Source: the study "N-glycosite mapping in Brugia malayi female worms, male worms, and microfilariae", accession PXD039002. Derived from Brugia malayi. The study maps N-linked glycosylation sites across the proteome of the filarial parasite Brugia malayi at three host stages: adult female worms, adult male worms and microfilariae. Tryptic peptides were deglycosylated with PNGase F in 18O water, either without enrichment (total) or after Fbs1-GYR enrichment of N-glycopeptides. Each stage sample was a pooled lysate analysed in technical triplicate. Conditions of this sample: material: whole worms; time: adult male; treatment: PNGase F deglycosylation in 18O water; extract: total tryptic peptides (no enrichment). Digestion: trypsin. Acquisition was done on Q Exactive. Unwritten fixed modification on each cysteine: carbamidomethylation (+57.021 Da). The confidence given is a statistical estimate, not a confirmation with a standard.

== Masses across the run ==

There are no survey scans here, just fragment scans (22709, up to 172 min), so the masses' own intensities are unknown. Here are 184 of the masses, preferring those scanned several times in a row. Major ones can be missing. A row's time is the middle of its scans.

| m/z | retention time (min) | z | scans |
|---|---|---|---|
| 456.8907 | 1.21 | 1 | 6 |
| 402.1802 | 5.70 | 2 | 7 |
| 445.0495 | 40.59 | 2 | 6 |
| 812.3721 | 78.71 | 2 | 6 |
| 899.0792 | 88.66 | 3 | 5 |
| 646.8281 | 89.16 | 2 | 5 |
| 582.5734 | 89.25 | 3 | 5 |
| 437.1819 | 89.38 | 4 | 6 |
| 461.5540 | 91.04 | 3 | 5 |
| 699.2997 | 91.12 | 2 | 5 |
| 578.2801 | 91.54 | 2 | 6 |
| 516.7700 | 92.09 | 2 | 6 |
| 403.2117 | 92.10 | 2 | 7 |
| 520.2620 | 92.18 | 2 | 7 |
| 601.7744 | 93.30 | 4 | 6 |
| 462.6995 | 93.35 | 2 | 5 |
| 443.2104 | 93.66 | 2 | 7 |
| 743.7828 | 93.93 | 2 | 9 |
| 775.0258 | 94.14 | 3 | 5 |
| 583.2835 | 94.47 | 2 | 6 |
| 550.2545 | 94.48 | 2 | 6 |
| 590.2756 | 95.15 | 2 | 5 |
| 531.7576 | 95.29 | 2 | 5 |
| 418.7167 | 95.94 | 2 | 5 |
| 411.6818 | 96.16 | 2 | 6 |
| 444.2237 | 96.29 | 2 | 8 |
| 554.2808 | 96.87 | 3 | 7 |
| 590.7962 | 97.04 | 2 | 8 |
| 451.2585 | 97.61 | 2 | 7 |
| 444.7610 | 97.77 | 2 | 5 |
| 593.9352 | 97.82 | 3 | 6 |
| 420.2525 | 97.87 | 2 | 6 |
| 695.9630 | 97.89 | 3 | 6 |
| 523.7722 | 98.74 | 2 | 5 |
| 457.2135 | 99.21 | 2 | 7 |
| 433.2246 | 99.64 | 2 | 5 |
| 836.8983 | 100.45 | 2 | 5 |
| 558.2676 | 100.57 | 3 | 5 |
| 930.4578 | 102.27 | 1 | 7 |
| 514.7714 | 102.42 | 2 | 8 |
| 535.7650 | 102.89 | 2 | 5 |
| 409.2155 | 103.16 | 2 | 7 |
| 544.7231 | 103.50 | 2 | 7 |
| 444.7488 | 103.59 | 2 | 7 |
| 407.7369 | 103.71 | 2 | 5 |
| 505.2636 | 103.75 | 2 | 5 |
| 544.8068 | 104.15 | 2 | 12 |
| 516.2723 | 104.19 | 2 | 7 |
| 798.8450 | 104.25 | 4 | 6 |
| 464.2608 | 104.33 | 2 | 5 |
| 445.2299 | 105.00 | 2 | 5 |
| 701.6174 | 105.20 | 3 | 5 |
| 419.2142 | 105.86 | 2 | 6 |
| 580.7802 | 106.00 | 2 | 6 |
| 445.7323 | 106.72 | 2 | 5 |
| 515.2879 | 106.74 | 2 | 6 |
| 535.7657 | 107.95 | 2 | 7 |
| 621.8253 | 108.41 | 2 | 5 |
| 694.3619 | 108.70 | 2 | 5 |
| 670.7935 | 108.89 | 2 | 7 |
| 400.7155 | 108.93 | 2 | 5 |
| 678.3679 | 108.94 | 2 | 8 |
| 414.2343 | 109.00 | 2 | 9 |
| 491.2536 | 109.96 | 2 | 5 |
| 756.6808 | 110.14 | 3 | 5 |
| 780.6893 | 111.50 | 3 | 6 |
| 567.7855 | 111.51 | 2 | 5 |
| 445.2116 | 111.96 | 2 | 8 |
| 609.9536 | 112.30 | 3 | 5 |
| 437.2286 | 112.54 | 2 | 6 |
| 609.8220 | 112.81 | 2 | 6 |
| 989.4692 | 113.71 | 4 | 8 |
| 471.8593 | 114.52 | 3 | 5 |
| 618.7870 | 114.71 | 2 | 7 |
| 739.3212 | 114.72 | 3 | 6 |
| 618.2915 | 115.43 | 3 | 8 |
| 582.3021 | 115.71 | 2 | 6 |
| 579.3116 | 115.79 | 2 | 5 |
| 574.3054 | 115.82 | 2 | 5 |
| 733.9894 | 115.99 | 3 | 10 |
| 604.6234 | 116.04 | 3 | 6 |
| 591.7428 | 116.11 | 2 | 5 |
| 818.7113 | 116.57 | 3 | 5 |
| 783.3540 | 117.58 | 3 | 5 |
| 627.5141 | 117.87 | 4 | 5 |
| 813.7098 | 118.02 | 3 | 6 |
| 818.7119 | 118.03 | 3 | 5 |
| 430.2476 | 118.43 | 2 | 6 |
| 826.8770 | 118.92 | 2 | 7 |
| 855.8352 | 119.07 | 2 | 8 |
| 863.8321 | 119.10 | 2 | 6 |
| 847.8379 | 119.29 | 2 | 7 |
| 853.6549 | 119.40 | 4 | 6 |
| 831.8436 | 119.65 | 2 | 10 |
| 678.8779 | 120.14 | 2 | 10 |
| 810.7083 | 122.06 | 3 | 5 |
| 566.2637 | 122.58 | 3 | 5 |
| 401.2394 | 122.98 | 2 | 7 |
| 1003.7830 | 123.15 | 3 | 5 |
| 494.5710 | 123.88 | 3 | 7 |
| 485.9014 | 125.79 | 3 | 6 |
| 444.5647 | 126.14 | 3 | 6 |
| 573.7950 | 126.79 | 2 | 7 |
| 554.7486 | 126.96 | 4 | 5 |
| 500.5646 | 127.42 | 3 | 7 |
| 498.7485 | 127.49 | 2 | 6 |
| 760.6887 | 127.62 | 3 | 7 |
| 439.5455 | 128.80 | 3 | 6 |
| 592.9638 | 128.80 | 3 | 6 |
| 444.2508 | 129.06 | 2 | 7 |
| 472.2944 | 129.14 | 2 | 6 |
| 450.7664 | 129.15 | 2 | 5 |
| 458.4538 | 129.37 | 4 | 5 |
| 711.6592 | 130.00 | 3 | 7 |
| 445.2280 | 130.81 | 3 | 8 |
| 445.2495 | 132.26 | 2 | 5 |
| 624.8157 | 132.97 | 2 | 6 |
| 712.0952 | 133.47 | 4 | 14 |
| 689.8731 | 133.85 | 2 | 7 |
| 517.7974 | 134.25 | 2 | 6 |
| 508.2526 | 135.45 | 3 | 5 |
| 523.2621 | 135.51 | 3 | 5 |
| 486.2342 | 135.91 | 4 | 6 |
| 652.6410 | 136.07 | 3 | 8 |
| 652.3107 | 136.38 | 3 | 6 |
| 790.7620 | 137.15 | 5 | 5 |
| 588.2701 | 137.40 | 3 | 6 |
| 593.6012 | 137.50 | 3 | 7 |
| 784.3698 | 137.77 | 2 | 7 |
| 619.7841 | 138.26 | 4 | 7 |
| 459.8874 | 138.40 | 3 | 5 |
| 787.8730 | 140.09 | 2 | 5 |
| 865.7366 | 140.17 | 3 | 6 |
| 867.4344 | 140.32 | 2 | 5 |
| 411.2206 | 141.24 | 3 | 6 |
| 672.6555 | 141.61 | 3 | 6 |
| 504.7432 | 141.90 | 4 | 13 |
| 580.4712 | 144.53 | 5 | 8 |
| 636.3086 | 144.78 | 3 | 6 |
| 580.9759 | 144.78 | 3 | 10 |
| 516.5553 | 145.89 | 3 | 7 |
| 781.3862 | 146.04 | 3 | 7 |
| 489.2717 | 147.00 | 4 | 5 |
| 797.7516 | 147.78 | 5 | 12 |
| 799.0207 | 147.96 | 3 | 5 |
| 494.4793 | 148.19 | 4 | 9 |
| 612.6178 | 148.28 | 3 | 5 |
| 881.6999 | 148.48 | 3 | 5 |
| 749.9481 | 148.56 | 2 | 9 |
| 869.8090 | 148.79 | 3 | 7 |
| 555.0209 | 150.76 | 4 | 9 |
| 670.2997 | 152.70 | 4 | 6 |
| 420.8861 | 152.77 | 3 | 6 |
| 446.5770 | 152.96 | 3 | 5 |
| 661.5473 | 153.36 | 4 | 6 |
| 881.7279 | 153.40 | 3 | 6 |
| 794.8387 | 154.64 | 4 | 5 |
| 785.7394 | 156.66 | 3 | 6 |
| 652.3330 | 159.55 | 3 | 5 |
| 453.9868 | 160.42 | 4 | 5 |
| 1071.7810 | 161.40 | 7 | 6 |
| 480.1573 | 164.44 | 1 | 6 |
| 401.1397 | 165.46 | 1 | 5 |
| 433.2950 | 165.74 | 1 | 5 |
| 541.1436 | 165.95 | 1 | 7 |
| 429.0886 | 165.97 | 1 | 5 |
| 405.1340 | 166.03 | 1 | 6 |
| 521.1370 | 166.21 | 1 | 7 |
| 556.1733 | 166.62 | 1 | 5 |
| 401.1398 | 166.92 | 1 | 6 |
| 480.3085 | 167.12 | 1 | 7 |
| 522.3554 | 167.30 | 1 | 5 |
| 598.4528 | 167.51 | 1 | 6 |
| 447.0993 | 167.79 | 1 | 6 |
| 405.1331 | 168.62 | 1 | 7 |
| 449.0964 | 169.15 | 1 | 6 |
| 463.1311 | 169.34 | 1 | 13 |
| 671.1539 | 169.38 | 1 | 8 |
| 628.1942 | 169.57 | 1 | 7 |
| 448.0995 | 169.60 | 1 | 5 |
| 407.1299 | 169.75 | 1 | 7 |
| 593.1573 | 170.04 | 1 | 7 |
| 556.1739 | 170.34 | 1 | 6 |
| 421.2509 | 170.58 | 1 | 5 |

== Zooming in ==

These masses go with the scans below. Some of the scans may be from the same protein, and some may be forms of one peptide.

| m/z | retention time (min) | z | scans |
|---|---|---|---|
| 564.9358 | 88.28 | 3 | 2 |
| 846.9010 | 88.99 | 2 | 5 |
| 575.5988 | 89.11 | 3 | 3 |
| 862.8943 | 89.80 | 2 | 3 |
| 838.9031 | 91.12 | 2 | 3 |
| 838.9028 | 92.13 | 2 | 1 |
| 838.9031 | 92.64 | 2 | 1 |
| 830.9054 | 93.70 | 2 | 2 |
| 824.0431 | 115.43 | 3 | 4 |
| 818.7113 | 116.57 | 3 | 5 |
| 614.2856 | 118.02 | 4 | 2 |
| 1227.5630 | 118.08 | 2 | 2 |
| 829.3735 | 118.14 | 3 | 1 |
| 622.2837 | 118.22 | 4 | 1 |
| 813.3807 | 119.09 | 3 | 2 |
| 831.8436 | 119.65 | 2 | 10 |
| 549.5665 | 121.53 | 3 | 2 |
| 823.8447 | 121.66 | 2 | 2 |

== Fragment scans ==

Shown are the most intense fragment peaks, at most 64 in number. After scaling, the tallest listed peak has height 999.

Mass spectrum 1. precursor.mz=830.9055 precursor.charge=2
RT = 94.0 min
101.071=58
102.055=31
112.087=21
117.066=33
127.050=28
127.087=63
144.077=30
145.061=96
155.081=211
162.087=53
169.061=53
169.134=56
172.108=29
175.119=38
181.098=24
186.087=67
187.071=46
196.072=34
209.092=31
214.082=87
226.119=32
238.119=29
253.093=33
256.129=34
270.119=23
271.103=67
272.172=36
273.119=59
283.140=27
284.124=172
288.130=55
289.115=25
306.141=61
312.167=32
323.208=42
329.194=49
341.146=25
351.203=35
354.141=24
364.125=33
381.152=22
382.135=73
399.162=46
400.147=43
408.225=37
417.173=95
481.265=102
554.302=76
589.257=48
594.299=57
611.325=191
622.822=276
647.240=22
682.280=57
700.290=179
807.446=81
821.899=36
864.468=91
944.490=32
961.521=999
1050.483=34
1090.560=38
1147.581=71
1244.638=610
Ions assigned:
101.071  imm Q
102.055  imm E
112.087  imm R-NH3
117.066  a2+
127.050  b2-H2O+
127.087  PG-CO internal
145.061  b2+
155.081  PG internal
169.061  GE-H2O internal
175.119  y1+
186.087  GQ internal
187.071  GE internal
214.082  b3-H2O+
226.119  QP internal
271.103  b4-H2O+
272.172  y2+
273.119  SGQ internal
283.140  GQP internal
284.124  PGE internal
289.115  b4+
312.167  y3-NH3+
329.194  y3+
341.146  GEPG internal
351.203  PGPV internal
399.162  b5-H2O+
400.147  b5-NH3+
408.225  PGPVG internal
417.173  b5+
481.265  y10++
554.302  y5+
594.299  y6-NH3+
611.325  y6+
622.822  y13++
682.280  b8-H2O+
700.290  b8+
807.446  y8+
821.899  precursor-H2O++
864.468  y9+
944.490  y10-NH3+
961.521  y10+
1050.483  b12+
1090.560  y11+
1147.581  y12+
1244.638  y13+
Possible sequences: {"GSSGQPGEPGPVGPQGPR": 0.99}

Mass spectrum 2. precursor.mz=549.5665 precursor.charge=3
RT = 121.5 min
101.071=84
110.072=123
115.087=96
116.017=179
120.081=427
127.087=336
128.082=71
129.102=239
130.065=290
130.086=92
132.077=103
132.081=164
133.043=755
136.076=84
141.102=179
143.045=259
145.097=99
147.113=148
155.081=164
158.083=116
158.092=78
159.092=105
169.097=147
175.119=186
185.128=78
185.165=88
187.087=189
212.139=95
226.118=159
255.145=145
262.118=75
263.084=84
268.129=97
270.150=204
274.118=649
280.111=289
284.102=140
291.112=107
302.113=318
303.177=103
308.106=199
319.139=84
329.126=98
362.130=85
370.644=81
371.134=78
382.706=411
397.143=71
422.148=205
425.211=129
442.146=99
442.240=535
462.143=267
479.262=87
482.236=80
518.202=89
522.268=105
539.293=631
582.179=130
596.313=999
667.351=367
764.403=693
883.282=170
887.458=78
Ions assigned:
120.081  imm F
127.087  GP-CO internal
133.043  imm C(cam)
141.102  PA-CO internal
155.081  GP internal
158.092  y1-NH3+
159.092  imm W
169.097  PA internal
175.119  y1+
226.118  PAG internal
255.145  y2-NH3+
262.118  FN internal
268.129  GPP(+15.99) internal
270.150  y5++
274.118  a2+
280.111  CF-CO internal
284.102  b2-H2O+
302.113  b2+
308.106  CF internal
329.126  CPA internal
382.706  y8++
422.148  CFN internal
425.211  y4-NH3+
442.240  y4+
462.143  b3+
522.268  y5-NH3+
539.293  y5+
582.179  CFNC internal
596.313  y6+
667.351  y7+
764.403  y8+
883.282  b6+
Possible sequences: {"DWCFNCPAGPP(+15.99)GPR": 0.70}

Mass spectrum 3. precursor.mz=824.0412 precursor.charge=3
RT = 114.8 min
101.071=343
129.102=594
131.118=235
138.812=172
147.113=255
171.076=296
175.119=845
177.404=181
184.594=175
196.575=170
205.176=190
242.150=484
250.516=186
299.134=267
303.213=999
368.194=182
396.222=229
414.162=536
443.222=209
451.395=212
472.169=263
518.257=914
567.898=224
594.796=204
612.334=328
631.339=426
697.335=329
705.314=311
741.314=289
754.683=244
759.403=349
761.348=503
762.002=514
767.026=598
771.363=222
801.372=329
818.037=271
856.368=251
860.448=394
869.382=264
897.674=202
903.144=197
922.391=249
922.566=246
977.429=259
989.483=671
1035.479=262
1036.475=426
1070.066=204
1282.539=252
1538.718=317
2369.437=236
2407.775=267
Ions assigned:
101.071  imm Q
175.119  y1+
299.134  P(+15.99)GQ internal
396.222  PP(+15.99)GK internal
414.162  P(+15.99)GQD internal
518.257  y4+
594.796  y10++
631.339  y5+
741.314  b15++
759.403  y6+
801.372  y14++
818.037  precursor-H2O+++
856.368  b17++
860.448  y7+
869.382  b9+
989.483  y8+
1035.479  y19-H2O++
1282.539  b13+
Possible sequences: {"DGPP(+15.99)GKP(+15.99)GMP(+15.99)GQDAQETQLP(+15.99)TER": 0.25, "DGP(+15.99)P(+15.99)GKPGMP(+15.99)GQDAQETQLP(+15.99)TER": 0.05}
Localization is not certain.

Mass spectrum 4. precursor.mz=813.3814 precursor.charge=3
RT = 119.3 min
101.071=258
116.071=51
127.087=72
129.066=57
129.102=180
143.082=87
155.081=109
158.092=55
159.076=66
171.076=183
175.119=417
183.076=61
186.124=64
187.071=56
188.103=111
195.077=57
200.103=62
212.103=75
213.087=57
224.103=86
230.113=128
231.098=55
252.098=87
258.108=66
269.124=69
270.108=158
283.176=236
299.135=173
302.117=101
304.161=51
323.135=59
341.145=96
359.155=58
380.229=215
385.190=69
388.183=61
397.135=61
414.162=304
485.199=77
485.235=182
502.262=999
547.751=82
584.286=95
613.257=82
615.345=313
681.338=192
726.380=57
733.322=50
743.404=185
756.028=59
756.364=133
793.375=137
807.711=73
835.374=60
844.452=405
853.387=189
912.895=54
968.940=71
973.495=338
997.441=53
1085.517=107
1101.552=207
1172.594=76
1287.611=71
Ions assigned:
101.071  imm Q
127.087  GP-CO internal
143.082  P(+15.99)G-CO internal
155.081  GP internal
158.092  y1-NH3+
159.076  DA-CO internal
171.076  P(+15.99)G internal
175.119  y1+
186.124  GK internal
187.071  DA internal
200.103  AQ internal
212.103  TQ-H2O internal
213.087  ET-H2O internal
230.113  TQ internal
231.098  ET internal
252.098  b3-H2O+
258.108  QE internal
270.108  b3+
283.176  PGK internal
299.135  P(+15.99)GQ internal
302.117  P(+15.99)GM internal
304.161  y2+
341.145  QET-H2O internal
359.155  QET internal
380.229  PPGK internal
388.183  y3-NH3+
414.162  P(+15.99)GQD internal
485.199  P(+15.99)GQDA internal
485.235  y4-NH3+
502.262  y4+
584.286  PGKP(+15.99)GM internal
613.257  P(+15.99)GQDAQ internal
615.345  y5+
726.380  y6-NH3+
733.322  b15++
743.404  y6+
756.028  y21+++
756.364  y21+++ M+1
793.375  y14++
807.711  precursor-NH3+++
835.374  b9-H2O+
844.452  y7+
853.387  b9+
968.940  b19++
973.495  y8+
1101.552  y9+
1172.594  y10+
1287.611  y11+
Possible sequences: {"DGPPGKP(+15.99)GMP(+15.99)GQDAQETQLPTER": 0.35, "DGPP(+15.99)GKPGMP(+15.99)GQDAQETQLPTER": 0.35}
Localization is not certain.

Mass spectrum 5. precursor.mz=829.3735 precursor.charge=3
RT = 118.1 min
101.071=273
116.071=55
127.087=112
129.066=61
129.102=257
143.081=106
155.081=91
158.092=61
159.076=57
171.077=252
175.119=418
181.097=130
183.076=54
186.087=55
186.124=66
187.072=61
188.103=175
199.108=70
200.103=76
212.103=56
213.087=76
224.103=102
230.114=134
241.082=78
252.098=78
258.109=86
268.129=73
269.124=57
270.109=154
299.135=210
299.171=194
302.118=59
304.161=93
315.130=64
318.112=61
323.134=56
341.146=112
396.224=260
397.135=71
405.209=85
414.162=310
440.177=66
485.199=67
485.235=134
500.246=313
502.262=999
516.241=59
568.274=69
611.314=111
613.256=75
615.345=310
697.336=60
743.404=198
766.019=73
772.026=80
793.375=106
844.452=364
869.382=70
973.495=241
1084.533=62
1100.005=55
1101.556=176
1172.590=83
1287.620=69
Ions assigned: -
Possible sequences: no confident match

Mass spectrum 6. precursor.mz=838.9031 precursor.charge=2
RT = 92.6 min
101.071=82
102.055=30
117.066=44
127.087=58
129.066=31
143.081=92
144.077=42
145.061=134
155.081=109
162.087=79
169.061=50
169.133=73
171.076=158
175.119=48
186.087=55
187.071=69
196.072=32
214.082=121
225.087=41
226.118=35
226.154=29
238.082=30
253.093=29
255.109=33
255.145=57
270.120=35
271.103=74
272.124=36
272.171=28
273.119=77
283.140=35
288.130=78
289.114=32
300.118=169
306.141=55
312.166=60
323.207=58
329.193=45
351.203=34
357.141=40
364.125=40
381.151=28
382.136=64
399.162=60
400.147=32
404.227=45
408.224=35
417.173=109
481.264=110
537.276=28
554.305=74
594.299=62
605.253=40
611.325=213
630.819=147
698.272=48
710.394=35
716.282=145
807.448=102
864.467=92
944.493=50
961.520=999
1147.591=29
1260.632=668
Compared with scan 1, the neutral mass is about 16.00 Da heavier. Shared peaks include that scan's y3+, y5+, y6+, y8+, y9+, y10+, y10++ and y12+. Shifted by that mass, divided by the ion's charge: that scan's b8+ to 716.282, y13+ to 1260.632, y13++ to 630.819.
Ions assigned:
101.071  imm Q
102.055  imm E
117.066  a2+
127.087  PG-CO internal
143.081  P(+15.99)G-CO internal
145.061  b2+
155.081  PG internal
169.061  GE-H2O internal
171.076  P(+15.99)G internal
175.119  y1+
186.087  GQ internal
187.071  GE internal
214.082  b3-H2O+
226.118  PQ internal
255.109  SGQ-H2O internal
255.145  y2-NH3+
271.103  b4-H2O+
272.171  y2+
273.119  SGQ internal
283.140  GPQ internal
289.114  b4+
300.118  P(+15.99)GE internal
312.166  y3-NH3+
329.193  y3+
351.203  PGPV internal
399.162  b5-H2O+
400.147  b5-NH3+
408.224  PGPVG internal
417.173  b5+
481.264  y10++
537.276  y5-NH3+
554.305  y5+
594.299  y6-NH3+
611.325  y6+
630.819  y13++
698.272  b8-H2O+
710.394  y7+
716.282  b8+
807.448  y8+
864.467  y9+
944.493  y10-NH3+
961.520  y10+
1147.591  y12+
1260.632  y13+
Possible sequences: {"GSSGQP(+15.99)GEPGPVGPQGPR": 0.90}

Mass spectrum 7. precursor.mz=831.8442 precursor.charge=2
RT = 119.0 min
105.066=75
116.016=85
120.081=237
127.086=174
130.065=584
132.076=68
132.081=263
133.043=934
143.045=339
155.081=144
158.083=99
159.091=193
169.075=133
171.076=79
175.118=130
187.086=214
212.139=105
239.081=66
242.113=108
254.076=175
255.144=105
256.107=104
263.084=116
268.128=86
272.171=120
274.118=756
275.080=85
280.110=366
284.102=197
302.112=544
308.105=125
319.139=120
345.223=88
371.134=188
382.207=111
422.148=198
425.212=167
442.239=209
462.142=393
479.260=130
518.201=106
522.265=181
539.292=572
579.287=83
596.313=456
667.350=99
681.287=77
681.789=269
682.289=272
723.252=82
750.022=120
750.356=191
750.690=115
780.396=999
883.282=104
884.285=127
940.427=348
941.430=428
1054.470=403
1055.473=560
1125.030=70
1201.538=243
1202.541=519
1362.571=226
Ions assigned:
120.081  imm F
127.086  GP-CO internal
133.043  imm C(cam)
155.081  GP internal
159.091  imm W
171.076  P(+15.99)G internal
175.118  y1+
242.113  P(+15.99)AG internal
255.144  y2-NH3+
268.128  GPP(+15.99) internal
272.171  y2+
274.118  a2+
275.080  NC internal
280.110  CF-CO internal
284.102  b2-H2O+
302.112  b2+
308.105  CF internal
422.148  CFN internal
425.212  y4-NH3+
442.239  y4+
462.142  b3+
522.265  y5-NH3+
539.292  y5+
579.287  y6-NH3+
596.313  y6+
667.350  y7+
681.287  y12++
723.252  b5+
780.396  y8+
883.282  b6+
940.427  y9+
1054.470  y10+
1201.538  y11+
Possible sequences: {"DWCFNCP(+15.99)AGPP(+15.99)GPR": 0.75}

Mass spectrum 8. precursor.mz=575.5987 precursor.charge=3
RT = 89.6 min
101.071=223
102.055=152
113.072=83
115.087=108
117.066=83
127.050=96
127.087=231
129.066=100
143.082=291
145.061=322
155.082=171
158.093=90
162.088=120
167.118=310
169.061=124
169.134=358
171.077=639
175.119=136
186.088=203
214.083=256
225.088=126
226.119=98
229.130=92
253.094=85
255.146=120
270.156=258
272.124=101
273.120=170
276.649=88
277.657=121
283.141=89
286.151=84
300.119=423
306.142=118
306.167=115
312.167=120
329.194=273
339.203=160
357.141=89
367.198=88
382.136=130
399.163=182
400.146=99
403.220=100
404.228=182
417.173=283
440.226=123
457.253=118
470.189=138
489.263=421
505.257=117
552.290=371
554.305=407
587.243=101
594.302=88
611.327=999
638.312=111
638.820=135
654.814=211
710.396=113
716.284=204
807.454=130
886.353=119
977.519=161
Ions assigned: -
Possible sequences: unidentified

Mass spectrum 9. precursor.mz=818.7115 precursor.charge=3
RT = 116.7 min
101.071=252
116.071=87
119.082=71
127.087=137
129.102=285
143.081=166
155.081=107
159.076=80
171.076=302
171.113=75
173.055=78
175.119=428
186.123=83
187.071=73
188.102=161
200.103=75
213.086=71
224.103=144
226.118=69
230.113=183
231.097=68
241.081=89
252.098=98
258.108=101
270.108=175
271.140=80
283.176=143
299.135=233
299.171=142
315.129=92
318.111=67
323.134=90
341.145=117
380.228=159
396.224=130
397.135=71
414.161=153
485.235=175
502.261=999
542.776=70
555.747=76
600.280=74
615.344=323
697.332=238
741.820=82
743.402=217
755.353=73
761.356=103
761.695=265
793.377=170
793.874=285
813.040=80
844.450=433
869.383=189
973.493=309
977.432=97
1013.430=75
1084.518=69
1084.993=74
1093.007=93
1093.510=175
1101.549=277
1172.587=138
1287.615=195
Ions assigned:
101.071  imm Q
127.087  GP-CO internal
143.081  P(+15.99)G-CO internal
155.081  GP internal
159.076  DA-CO internal
171.076  P(+15.99)G internal
173.055  b2+
175.119  y1+
186.123  GK internal
187.071  DA internal
200.103  AQ internal
213.086  ET-H2O internal
230.113  TQ internal
231.097  ET internal
252.098  b3-H2O+
258.108  QE internal
270.108  b3+
299.135  P(+15.99)GQ internal
299.171  y5-H2O++
315.129  QDA internal
396.224  PP(+15.99)GK internal
414.161  P(+15.99)GQD internal
485.235  y4-NH3+
502.261  y4+
600.280  P(+15.99)GKP(+15.99)GM internal
615.344  y5+
743.402  y6+
761.356  y21+++
761.695  y21+++ M+1
793.377  y14++
793.874  y14++ M+1
813.040  precursor-NH3+++
844.450  y7+
869.383  b9+
973.493  y8+
1084.518  y9-NH3+
1093.007  y20++
1093.510  y20++ M+1
1101.549  y9+
1172.587  y10+
1287.615  y11+
Possible sequences: {"DGPP(+15.99)GKP(+15.99)GMP(+15.99)GQDAQETQLPTER": 0.60, "DGPPGKP(+15.99)GM(+15.99)P(+15.99)GQDAQETQLPTER": 0.05, "DGPP(+15.99)GKPGM(+15.99)P(+15.99)GQDAQETQLPTER": 0.05}
Localization is not certain.

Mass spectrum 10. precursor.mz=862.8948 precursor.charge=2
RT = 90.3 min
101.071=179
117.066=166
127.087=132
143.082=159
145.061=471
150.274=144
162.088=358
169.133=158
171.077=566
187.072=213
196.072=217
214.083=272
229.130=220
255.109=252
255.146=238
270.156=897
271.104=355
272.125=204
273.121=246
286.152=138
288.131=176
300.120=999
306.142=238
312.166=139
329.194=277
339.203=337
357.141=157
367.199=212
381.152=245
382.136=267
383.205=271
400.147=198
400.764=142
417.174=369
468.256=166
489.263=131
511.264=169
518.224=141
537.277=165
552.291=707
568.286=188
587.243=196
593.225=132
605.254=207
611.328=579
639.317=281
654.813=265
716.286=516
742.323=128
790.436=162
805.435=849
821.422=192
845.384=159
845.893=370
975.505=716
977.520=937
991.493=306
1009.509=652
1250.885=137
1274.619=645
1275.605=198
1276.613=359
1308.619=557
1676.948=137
Ions assigned:
101.071  imm Q
117.066  a2+
145.061  b2+
214.083  b3-H2O+
255.109  SGQ-H2O internal
255.146  y2-NH3+
271.104  b4-H2O+
273.121  SGQ internal
300.120  P(+15.99)GE internal
312.166  y3-NH3+
329.194  y3+
357.141  GEP(+15.99)G internal
400.147  b5-NH3+
417.174  b5+
587.243  b7+
654.813  y13++
716.286  b8+
1009.509  y10+
1308.619  y13+
Possible sequences: {"GSSGQP(+15.99)GEP(+15.99)GP(+15.99)VGP(+15.99)QGPR": 0.40}

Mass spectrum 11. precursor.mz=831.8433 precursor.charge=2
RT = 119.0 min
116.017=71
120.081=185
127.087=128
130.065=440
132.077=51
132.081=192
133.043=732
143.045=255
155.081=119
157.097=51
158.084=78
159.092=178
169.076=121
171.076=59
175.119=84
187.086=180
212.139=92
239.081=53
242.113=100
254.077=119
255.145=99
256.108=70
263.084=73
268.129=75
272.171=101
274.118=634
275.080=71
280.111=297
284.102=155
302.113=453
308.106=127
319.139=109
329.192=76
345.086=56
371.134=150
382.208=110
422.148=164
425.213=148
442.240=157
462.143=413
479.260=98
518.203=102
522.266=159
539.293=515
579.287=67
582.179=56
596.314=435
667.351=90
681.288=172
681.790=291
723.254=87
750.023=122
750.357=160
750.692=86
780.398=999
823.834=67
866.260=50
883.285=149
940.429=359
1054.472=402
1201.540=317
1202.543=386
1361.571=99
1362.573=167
Ions assigned:
120.081  imm F
127.087  GP-CO internal
133.043  imm C(cam)
155.081  GP internal
159.092  imm W
171.076  P(+15.99)G internal
175.119  y1+
242.113  P(+15.99)AG internal
255.145  y2-NH3+
268.129  GPP(+15.99) internal
272.171  y2+
274.118  a2+
275.080  NC internal
280.111  CF-CO internal
284.102  b2-H2O+
302.113  b2+
308.106  CF internal
329.192  y3+
422.148  CFN internal
425.213  y4-NH3+
442.240  y4+
462.143  b3+
522.266  y5-NH3+
539.293  y5+
579.287  y6-NH3+
582.179  CFNC internal
596.314  y6+
667.351  y7+
681.288  y12++
723.254  b5+
780.398  y8+
866.260  b6-NH3+
883.285  b6+
940.429  y9+
1054.472  y10+
1201.540  y11+
1202.543  y11+ M+1
1361.571  y12+
Possible sequences: {"DWCFNCP(+15.99)AGPP(+15.99)GPR": 0.90}

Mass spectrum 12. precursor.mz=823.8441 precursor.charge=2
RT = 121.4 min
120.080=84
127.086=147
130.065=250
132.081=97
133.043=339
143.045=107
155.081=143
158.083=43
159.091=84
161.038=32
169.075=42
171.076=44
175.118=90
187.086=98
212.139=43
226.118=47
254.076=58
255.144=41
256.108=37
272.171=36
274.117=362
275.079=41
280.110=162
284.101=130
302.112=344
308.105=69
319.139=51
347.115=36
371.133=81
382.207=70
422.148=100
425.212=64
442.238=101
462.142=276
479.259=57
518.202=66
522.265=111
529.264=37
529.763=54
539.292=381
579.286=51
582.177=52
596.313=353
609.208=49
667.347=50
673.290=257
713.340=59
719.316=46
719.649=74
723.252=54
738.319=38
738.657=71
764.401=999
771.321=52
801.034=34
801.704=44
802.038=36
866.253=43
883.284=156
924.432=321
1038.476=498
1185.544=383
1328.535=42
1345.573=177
Against scan 11, the neutral mass is about 16.00 Da lighter. Recurring here: scan 11's b5+, b6+, y1+, y2+, y4+, y5+, y6+ and y7+. Shifted by that mass: that scan's y8+ to 764.401, y9+ to 924.432, y10+ to 1038.476, y11+ to 1185.544, y12+ to 1345.573.
Ions assigned:
120.080  imm F
127.086  GP-CO internal
133.043  imm C(cam)
155.081  GP internal
159.091  imm W
171.076  P(+15.99)G internal
175.118  y1+
226.118  PAG internal
255.144  y2-NH3+
272.171  y2+
274.117  a2+
275.079  NC internal
280.110  CF-CO internal
284.101  b2-H2O+
302.112  b2+
308.105  CF internal
347.115  WC internal
422.148  CFN internal
425.212  y4-NH3+
442.238  y4+
462.142  b3+
522.265  y5-NH3+
539.292  y5+
579.286  y6-NH3+
582.177  CFNC internal
596.313  y6+
609.208  b4+
667.347  y7+
673.290  y12++
723.252  b5+
764.401  y8+
866.253  b6-NH3+
883.284  b6+
924.432  y9+
1038.476  y10+
1185.544  y11+
1328.535  y12-NH3+
1345.573  y12+
Possible sequences: {"DWCFNCPAGPP(+15.99)GPR": 0.75}

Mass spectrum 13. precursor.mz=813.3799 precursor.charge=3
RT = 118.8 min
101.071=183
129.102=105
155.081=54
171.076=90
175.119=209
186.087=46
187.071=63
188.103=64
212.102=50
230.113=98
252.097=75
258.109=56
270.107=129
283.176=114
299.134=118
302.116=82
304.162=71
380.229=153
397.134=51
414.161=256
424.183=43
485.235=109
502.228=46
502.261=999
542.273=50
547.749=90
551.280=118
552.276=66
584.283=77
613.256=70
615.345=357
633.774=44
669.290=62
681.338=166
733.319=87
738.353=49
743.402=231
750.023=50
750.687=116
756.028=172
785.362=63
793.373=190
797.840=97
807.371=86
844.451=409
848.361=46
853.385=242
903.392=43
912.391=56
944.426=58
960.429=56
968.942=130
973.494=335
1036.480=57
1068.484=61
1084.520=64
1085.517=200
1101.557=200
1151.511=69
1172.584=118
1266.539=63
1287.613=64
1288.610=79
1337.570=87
Ions assigned:
101.071  imm Q
155.081  GP internal
171.076  P(+15.99)G internal
175.119  y1+
186.087  GQ internal
187.071  DA internal
212.102  TQ-H2O internal
230.113  TQ internal
252.097  b3-H2O+
258.109  QE internal
270.107  b3+
283.176  PGK internal
299.134  P(+15.99)GQ internal
302.116  P(+15.99)GM internal
304.162  y2+
380.229  PPGK internal
414.161  P(+15.99)GQD internal
424.183  b5+
485.235  y4-NH3+
502.261  y4+
542.273  y9-H2O++
551.280  y9++
552.276  b6+
584.283  PGKP(+15.99)GM internal
613.256  P(+15.99)GQDAQ internal
615.345  y5+
633.774  b13++
669.290  b14++
733.319  b15++
743.402  y6+
756.028  y21+++
793.373  y14++
797.840  b16++
807.371  precursor-H2O+++
844.451  y7+
848.361  b17++
853.385  b9+
903.392  b18-H2O++
912.391  b18++
960.429  b19-NH3++
968.942  b19++
973.494  y8+
1036.480  y19++
1084.520  y9-NH3+
1101.557  y9+
1151.511  b12+
1172.584  y10+
1266.539  b13+
1287.613  y11+
1288.610  y11+ M+1
1337.570  b14+
Possible sequences: {"DGPPGKP(+15.99)GMP(+15.99)GQDAQETQLPTER": 0.65, "DGPPGKPGM(+15.99)P(+15.99)GQDAQETQLPTER": 0.05}
Localization is not certain.

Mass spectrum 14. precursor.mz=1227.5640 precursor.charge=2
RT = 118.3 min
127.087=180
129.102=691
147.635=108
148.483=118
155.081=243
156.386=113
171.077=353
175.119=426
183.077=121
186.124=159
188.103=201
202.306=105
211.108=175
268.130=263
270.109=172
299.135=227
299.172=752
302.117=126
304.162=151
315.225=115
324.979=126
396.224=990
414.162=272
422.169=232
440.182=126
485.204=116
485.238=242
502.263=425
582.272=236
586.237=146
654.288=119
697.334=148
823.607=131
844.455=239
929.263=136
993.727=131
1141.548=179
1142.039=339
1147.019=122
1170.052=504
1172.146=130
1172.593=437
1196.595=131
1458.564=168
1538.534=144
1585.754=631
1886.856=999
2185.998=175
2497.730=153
Ions assigned:
175.119  y1+
268.130  GPP(+15.99) internal
270.109  b3+
299.135  P(+15.99)GQ internal
299.172  P(+15.99)GK internal
302.117  P(+15.99)GM internal
304.162  y2+
396.224  PP(+15.99)GK internal
414.162  P(+15.99)GQD internal
422.169  b5-H2O+
440.182  b5+
485.204  P(+15.99)GQDA internal
485.238  y4-NH3+
502.263  y4+
844.455  y7+
1141.548  y21++
1170.052  y22++
1172.593  y10+
1585.754  y14+
1886.856  y17+
Possible sequences: {"DGPP(+15.99)GKP(+15.99)GMP(+15.99)GQDAQETQLPTER": 0.60, "DGPP(+15.99)GKPGM(+15.99)P(+15.99)GQDAQETQLPTER": 0.15}
Localization is not certain.

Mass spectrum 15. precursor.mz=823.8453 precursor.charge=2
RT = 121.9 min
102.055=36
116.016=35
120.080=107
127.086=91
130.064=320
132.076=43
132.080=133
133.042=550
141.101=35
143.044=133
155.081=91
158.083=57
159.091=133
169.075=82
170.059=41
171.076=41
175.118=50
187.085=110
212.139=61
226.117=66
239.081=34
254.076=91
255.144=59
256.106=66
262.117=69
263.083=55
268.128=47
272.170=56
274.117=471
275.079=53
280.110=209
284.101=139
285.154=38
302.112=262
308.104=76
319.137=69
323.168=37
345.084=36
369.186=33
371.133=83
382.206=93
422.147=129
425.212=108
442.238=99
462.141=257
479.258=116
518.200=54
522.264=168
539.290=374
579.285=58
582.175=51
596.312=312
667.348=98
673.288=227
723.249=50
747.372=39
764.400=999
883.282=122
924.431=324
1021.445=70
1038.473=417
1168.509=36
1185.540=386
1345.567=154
Compared with scan 11, this peptide measures about 16.00 Da lighter. The peaks in common include scan 11's b5+, b6+, y1+, y2+, y4+, y5+, y6+ and y7+. Moved by the same mass: that scan's y8+ to 764.400, y9+ to 924.431, y10+ to 1038.473, y11+ to 1185.540, y12+ to 1345.567.
Ions assigned:
120.080  imm F
127.086  GP-CO internal
133.042  imm C(cam)
155.081  GP internal
159.091  imm W
171.076  P(+15.99)G internal
175.118  y1+
226.117  PAG internal
255.144  y2-NH3+
262.117  FN internal
268.128  GPP(+15.99) internal
272.170  y2+
274.117  a2+
275.079  NC internal
280.110  CF-CO internal
284.101  b2-H2O+
302.112  b2+
308.104  CF internal
323.168  PAGP internal
422.147  CFN internal
425.212  y4-NH3+
442.238  y4+
462.141  b3+
522.264  y5-NH3+
539.290  y5+
579.285  y6-NH3+
582.175  CFNC internal
596.312  y6+
667.348  y7+
673.288  y12++
723.249  b5+
747.372  y8-NH3+
764.400  y8+
883.282  b6+
924.431  y9+
1021.445  y10-NH3+
1038.473  y10+
1168.509  y11-NH3+
1185.540  y11+
1345.567  y12+
Possible sequences: {"DWCFNCPAGPP(+15.99)GPR": 0.75}

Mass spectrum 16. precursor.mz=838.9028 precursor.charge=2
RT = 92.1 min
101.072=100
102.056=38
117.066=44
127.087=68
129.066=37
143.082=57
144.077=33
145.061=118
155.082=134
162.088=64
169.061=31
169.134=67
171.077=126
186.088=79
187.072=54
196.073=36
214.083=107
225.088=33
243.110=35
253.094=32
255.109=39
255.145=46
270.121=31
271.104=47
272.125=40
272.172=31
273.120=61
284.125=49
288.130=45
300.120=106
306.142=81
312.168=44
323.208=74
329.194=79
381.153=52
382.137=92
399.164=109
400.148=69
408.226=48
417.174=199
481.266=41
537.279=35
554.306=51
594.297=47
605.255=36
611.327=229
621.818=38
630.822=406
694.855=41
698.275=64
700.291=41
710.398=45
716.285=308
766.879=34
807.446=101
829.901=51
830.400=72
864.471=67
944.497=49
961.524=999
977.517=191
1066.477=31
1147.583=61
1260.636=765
Same precursor as scan 6. Recurring here: scan 6's y7+, y8+, y9+, y10+, y10++, y12+, y13+ and y13++.
Ions assigned:
101.072  imm Q
102.056  imm E
117.066  a2+
127.087  PG-CO internal
143.082  P(+15.99)G-CO internal
145.061  b2+
155.082  PG internal
169.061  GE-H2O internal
171.077  P(+15.99)G internal
186.088  GQ internal
187.072  GE internal
214.083  b3-H2O+
255.109  SGQ-H2O internal
255.145  y2-NH3+
271.104  b4-H2O+
272.172  y2+
273.120  SGQ internal
284.125  GEP internal
300.120  P(+15.99)GE internal
312.168  y3-NH3+
329.194  y3+
399.164  b5-H2O+
400.148  b5-NH3+
408.226  PGPVG internal
417.174  b5+
481.266  y10++
537.279  y5-NH3+
554.306  y5+
594.297  y6-NH3+
611.327  y6+
621.818  y13-H2O++
630.822  y13++
694.855  y14++
698.275  b8-H2O+
710.398  y7+
716.285  b8+
766.879  y16++
807.446  y8+
829.901  precursor-H2O++
830.400  precursor-NH3++
864.471  y9+
944.497  y10-NH3+
961.524  y10+
1066.477  b12+
1147.583  y12+
1260.636  y13+
Possible sequences: {"GSSGQP(+15.99)GEPGPVGPQGPR": 0.90}

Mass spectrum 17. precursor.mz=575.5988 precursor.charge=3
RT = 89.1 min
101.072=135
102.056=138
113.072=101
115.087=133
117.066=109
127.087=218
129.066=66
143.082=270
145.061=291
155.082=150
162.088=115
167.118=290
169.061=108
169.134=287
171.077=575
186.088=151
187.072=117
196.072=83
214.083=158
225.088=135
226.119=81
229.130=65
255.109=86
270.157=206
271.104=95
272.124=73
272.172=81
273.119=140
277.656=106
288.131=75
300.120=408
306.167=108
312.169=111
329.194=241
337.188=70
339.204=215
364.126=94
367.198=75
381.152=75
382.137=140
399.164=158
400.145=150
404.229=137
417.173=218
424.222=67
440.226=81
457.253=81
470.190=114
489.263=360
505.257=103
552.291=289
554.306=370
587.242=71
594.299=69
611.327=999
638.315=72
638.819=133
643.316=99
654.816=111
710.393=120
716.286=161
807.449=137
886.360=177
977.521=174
Ions assigned: -
Possible sequences: unidentified

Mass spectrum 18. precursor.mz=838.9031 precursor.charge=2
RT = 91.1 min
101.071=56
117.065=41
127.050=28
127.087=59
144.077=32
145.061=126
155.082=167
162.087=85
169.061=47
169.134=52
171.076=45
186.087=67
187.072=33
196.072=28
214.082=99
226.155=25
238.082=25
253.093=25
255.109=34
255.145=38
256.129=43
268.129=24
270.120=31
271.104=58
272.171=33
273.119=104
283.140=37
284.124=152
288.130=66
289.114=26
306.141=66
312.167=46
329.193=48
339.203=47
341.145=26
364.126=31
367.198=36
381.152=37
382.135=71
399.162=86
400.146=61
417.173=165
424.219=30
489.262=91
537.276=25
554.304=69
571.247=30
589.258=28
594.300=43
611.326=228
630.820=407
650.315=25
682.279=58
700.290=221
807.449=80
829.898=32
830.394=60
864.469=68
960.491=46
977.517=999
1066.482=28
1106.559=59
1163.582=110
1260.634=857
The same precursor as scan 6, but 2 min earlier. A modification may sit on another residue here, which would move the fragments between the two sites. The peaks in common include that scan's y2+, y3+, y5+, y6+, y8+, y9+, y13+ and y13++.
Ions assigned:
101.071  imm Q
117.065  a2+
127.050  b2-H2O+
127.087  PG-CO internal
145.061  b2+
155.082  PG internal
169.061  GE-H2O internal
171.076  P(+15.99)G internal
186.087  GQ internal
187.072  GE internal
214.082  b3-H2O+
255.109  SGQ-H2O internal
255.145  y2-NH3+
268.129  P(+15.99)GP internal
271.104  b4-H2O+
272.171  y2+
273.119  SGQ internal
283.140  GQP internal
284.124  PGE internal
289.114  b4+
312.167  y3-NH3+
329.193  y3+
367.198  P(+15.99)GPV internal
399.162  b5-H2O+
400.146  b5-NH3+
417.173  b5+
424.219  P(+15.99)GPVG internal
489.262  y10++
537.276  y5-NH3+
554.304  y5+
571.247  b7+
594.300  y6-NH3+
611.326  y6+
630.820  y13++
682.279  b8-H2O+
700.290  b8+
807.449  y8+
829.898  precursor-H2O++
830.394  precursor-NH3++
864.469  y9+
960.491  y10-NH3+
977.517  y10+
1066.482  b12+
1106.559  y11+
1163.582  y12+
1260.634  y13+
Possible sequences: {"GSSGQPGEP(+15.99)GPVGPQGPR": 0.90}

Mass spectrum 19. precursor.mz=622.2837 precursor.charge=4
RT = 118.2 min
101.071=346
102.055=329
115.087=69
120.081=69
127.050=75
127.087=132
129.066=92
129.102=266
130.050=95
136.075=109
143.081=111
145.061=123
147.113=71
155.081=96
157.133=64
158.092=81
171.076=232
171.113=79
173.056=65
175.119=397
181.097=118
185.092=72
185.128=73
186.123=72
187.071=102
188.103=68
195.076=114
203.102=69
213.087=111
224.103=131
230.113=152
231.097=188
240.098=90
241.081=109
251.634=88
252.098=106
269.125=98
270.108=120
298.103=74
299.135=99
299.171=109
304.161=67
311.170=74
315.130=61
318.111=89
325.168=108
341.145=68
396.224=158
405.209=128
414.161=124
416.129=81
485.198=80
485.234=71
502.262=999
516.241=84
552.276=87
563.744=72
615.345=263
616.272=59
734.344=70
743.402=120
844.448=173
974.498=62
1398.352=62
Ions assigned: -
Possible sequences: no peptide assigned

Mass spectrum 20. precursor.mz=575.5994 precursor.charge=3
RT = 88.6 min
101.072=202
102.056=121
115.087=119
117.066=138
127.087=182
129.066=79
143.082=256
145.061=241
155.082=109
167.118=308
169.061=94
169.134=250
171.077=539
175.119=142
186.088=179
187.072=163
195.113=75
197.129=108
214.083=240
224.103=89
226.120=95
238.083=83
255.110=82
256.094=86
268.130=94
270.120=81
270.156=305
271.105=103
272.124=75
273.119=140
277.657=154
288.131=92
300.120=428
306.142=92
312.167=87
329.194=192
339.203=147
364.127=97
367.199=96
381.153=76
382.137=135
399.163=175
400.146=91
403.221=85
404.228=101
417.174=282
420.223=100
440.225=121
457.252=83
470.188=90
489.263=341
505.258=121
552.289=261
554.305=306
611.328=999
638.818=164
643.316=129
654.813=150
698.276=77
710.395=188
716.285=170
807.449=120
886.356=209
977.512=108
Ions assigned: -
Possible sequences: unassigned

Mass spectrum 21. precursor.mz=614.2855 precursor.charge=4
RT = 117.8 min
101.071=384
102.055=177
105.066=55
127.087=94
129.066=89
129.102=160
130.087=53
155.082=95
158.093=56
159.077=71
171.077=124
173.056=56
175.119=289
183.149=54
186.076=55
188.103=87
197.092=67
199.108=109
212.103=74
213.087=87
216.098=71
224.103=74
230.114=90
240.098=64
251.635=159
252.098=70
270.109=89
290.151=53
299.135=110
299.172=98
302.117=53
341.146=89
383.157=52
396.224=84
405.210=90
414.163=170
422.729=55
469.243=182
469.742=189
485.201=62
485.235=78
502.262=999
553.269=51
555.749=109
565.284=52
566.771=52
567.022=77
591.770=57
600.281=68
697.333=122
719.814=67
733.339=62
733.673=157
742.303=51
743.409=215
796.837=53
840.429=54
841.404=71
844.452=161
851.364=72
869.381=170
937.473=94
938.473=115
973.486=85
Ions assigned:
101.071  imm Q
102.055  imm E
158.093  y1-NH3+
173.056  b2+
175.119  y1+
251.635  y4++
252.098  b3-H2O+
270.109  b3+
299.135  P(+15.99)GQ internal
299.172  y5-H2O++
302.117  P(+15.99)GM internal
383.157  b4+
396.224  PP(+15.99)GK internal
405.210  y3+
414.163  P(+15.99)GQD internal
422.729  y7++
469.243  P(+15.99)GKP(+15.99)G internal
485.201  P(+15.99)GQDA internal
485.235  y4-NH3+
502.262  y4+
600.281  P(+15.99)GKP(+15.99)GM internal
743.409  y6+
796.837  b16-H2O++
844.452  y7+
851.364  b9-H2O+
869.381  b9+
973.486  y8+
Possible sequences: {"DGPP(+15.99)GKP(+15.99)GMP(+15.99)GQDAQETQLPTER": 0.35}

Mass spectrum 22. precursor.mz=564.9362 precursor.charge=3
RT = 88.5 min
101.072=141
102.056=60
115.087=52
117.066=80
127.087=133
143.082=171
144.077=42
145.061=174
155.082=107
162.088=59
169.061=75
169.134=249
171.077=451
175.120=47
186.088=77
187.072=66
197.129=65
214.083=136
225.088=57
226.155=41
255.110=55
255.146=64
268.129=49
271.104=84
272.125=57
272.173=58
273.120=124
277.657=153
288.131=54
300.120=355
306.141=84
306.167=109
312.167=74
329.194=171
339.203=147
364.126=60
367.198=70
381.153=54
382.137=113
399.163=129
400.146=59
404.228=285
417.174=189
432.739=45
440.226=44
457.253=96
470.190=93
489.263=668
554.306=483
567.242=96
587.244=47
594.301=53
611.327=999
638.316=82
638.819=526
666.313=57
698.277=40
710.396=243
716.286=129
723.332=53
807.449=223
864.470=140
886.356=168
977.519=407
Relative to scan 6, this peptide measures about 16.00 Da heavier. Recurring here: that scan's y1+, y2+, y3+, y5+, y6+, y7+, y8+ and y9+. Shifted by that mass, divided by the ion's charge: scan 6's y10+ to 977.519, y10++ to 489.263, y13++ to 638.819.
Ions assigned:
101.072  imm Q
102.056  imm E
117.066  a2+
127.087  GP-CO internal
143.082  P(+15.99)G-CO internal
145.061  b2+
155.082  GP internal
169.061  GE-H2O internal
169.134  PV-CO internal
171.077  P(+15.99)G internal
175.120  y1+
186.088  GQ internal
187.072  GE internal
197.129  PV internal
214.083  b3-H2O+
255.110  SGQ-H2O internal
255.146  y2-NH3+
268.129  P(+15.99)GP internal
271.104  b4-H2O+
272.173  y2+
273.120  SGQ internal
277.657  y5++
300.120  P(+15.99)GE internal
306.167  y6++
312.167  y3-NH3+
329.194  y3+
367.198  P(+15.99)GPV internal
399.163  b5-H2O+
400.146  b5-NH3+
404.228  y8++
417.174  b5+
432.739  y9++
440.226  y4-NH3+
457.253  y4+
470.190  P(+15.99)GEP(+15.99)G internal
489.263  y10++
554.306  y5+
567.242  P(+15.99)GEP(+15.99)GP internal
587.244  b7+
594.301  y6-NH3+
611.327  y6+
638.819  y13++
698.277  b8-H2O+
710.396  y7+
716.286  b8+
807.449  y8+
864.470  y9+
886.356  b10+
977.519  y10+
Possible sequences: {"GSSGQP(+15.99)GEP(+15.99)GPVGPQGPR": 0.75}

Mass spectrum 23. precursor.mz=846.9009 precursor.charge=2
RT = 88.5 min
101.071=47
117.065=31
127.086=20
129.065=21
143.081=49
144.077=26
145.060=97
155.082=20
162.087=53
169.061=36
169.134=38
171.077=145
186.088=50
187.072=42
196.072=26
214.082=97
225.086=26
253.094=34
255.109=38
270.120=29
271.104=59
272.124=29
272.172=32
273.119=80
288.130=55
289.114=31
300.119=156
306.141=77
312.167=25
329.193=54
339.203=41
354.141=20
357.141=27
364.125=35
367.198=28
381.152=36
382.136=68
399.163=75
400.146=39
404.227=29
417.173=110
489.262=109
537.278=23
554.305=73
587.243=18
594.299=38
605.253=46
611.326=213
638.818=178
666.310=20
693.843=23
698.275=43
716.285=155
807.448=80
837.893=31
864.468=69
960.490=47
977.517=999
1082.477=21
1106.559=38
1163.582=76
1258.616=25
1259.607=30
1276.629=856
Relative to scan 6, the neutral mass is about 16.00 Da heavier. The peaks in common include that scan's b5+, b8+, y2+, y3+, y5+, y6+, y8+ and y9+. Shifted by that mass, divided by the ion's charge: that scan's y10+ to 977.517, y10++ to 489.262, y12+ to 1163.582, y13+ to 1276.629, y13++ to 638.818.
Ions assigned:
101.071  imm Q
117.065  a2+
127.086  GP-CO internal
143.081  P(+15.99)G-CO internal
145.060  b2+
155.082  GP internal
169.061  GE-H2O internal
171.077  P(+15.99)G internal
186.088  GQ internal
187.072  GE internal
214.082  b3-H2O+
255.109  SGQ-H2O internal
271.104  b4-H2O+
272.172  y2+
273.119  SGQ internal
289.114  b4+
300.119  P(+15.99)GE internal
312.167  y3-NH3+
329.193  y3+
357.141  GEP(+15.99)G internal
367.198  P(+15.99)GPV internal
399.163  b5-H2O+
400.146  b5-NH3+
417.173  b5+
489.262  y10++
537.278  y5-NH3+
554.305  y5+
587.243  b7+
594.299  y6-NH3+
611.326  y6+
638.818  y13++
693.843  y14-H2O++
698.275  b8-H2O+
716.285  b8+
807.448  y8+
837.893  precursor-H2O++
864.468  y9+
960.490  y10-NH3+
977.517  y10+
1082.477  b12+
1106.559  y11+
1163.582  y12+
1258.616  y13-H2O+
1259.607  y13-NH3+
1276.629  y13+
Possible sequences: {"GSSGQP(+15.99)GEP(+15.99)GPVGPQGPR": 0.90}

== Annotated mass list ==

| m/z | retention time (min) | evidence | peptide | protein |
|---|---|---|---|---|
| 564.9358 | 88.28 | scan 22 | GSSGQP(+15.99)GEP(+15.99)GPVGPQGPR (uncertain) | bma-col-181, if the peptide is right |
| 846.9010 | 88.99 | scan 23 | GSSGQP(+15.99)GEP(+15.99)GPVGPQGPR | bma-col-181 |
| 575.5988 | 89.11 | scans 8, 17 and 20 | unlabelled | - |
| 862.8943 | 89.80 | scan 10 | GSSGQP(+15.99)GEP(+15.99)GP(+15.99)VGP(+15.99)QGPR (only a guess) | bma-col-181, if the peptide is right |
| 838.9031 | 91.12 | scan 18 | GSSGQPGEP(+15.99)GPVGPQGPR | bma-col-181 |
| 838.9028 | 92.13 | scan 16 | GSSGQP(+15.99)GEPGPVGPQGPR | bma-col-181 |
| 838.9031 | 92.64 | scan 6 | GSSGQP(+15.99)GEPGPVGPQGPR | bma-col-181 |
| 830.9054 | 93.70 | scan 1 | GSSGQPGEPGPVGPQGPR | bma-col-181 |
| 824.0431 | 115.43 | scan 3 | DGPP(+15.99)GKP(+15.99)GMP(+15.99)GQDAQETQLP(+15.99)TER (only a guess) | bma-col-181, if the peptide is right |
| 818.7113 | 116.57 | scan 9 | DGPP(+15.99)GKP(+15.99)GMP(+15.99)GQDAQETQLPTER (uncertain) | bma-col-181, if the peptide is right |
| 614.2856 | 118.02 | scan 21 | DGPP(+15.99)GKP(+15.99)GMP(+15.99)GQDAQETQLPTER (only a guess) | bma-col-181, if the peptide is right |
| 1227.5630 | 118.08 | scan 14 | DGPP(+15.99)GKP(+15.99)GMP(+15.99)GQDAQETQLPTER (uncertain) | bma-col-181, if the peptide is right |
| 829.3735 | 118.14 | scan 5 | unlabelled | - |
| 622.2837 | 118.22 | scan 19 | unlabelled | - |
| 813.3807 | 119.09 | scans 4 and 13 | DGPPGKP(+15.99)GMP(+15.99)GQDAQETQLPTER (uncertain) | bma-col-181, if the peptide is right |
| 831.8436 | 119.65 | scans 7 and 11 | DWCFNCP(+15.99)AGPP(+15.99)GPR | bma-col-181 |
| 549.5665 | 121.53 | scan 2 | DWCFNCPAGPP(+15.99)GPR (uncertain) | bma-col-181, if the peptide is right |
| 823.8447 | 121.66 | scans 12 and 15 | DWCFNCPAGPP(+15.99)GPR (uncertain) | bma-col-181, if the peptide is right |

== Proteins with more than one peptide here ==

- Scans 1, 6, 11, 16, 18 and 23: 2 peptides of Bm11071 (bma-col-181, A0A0K0IQI8). These scans cover residues 140-153 and 169-186 of its 289 residues. Scans 2, 3, 4, 7, 9, 10, 12, 13, 14, 15, 21 and 22 may belong here too.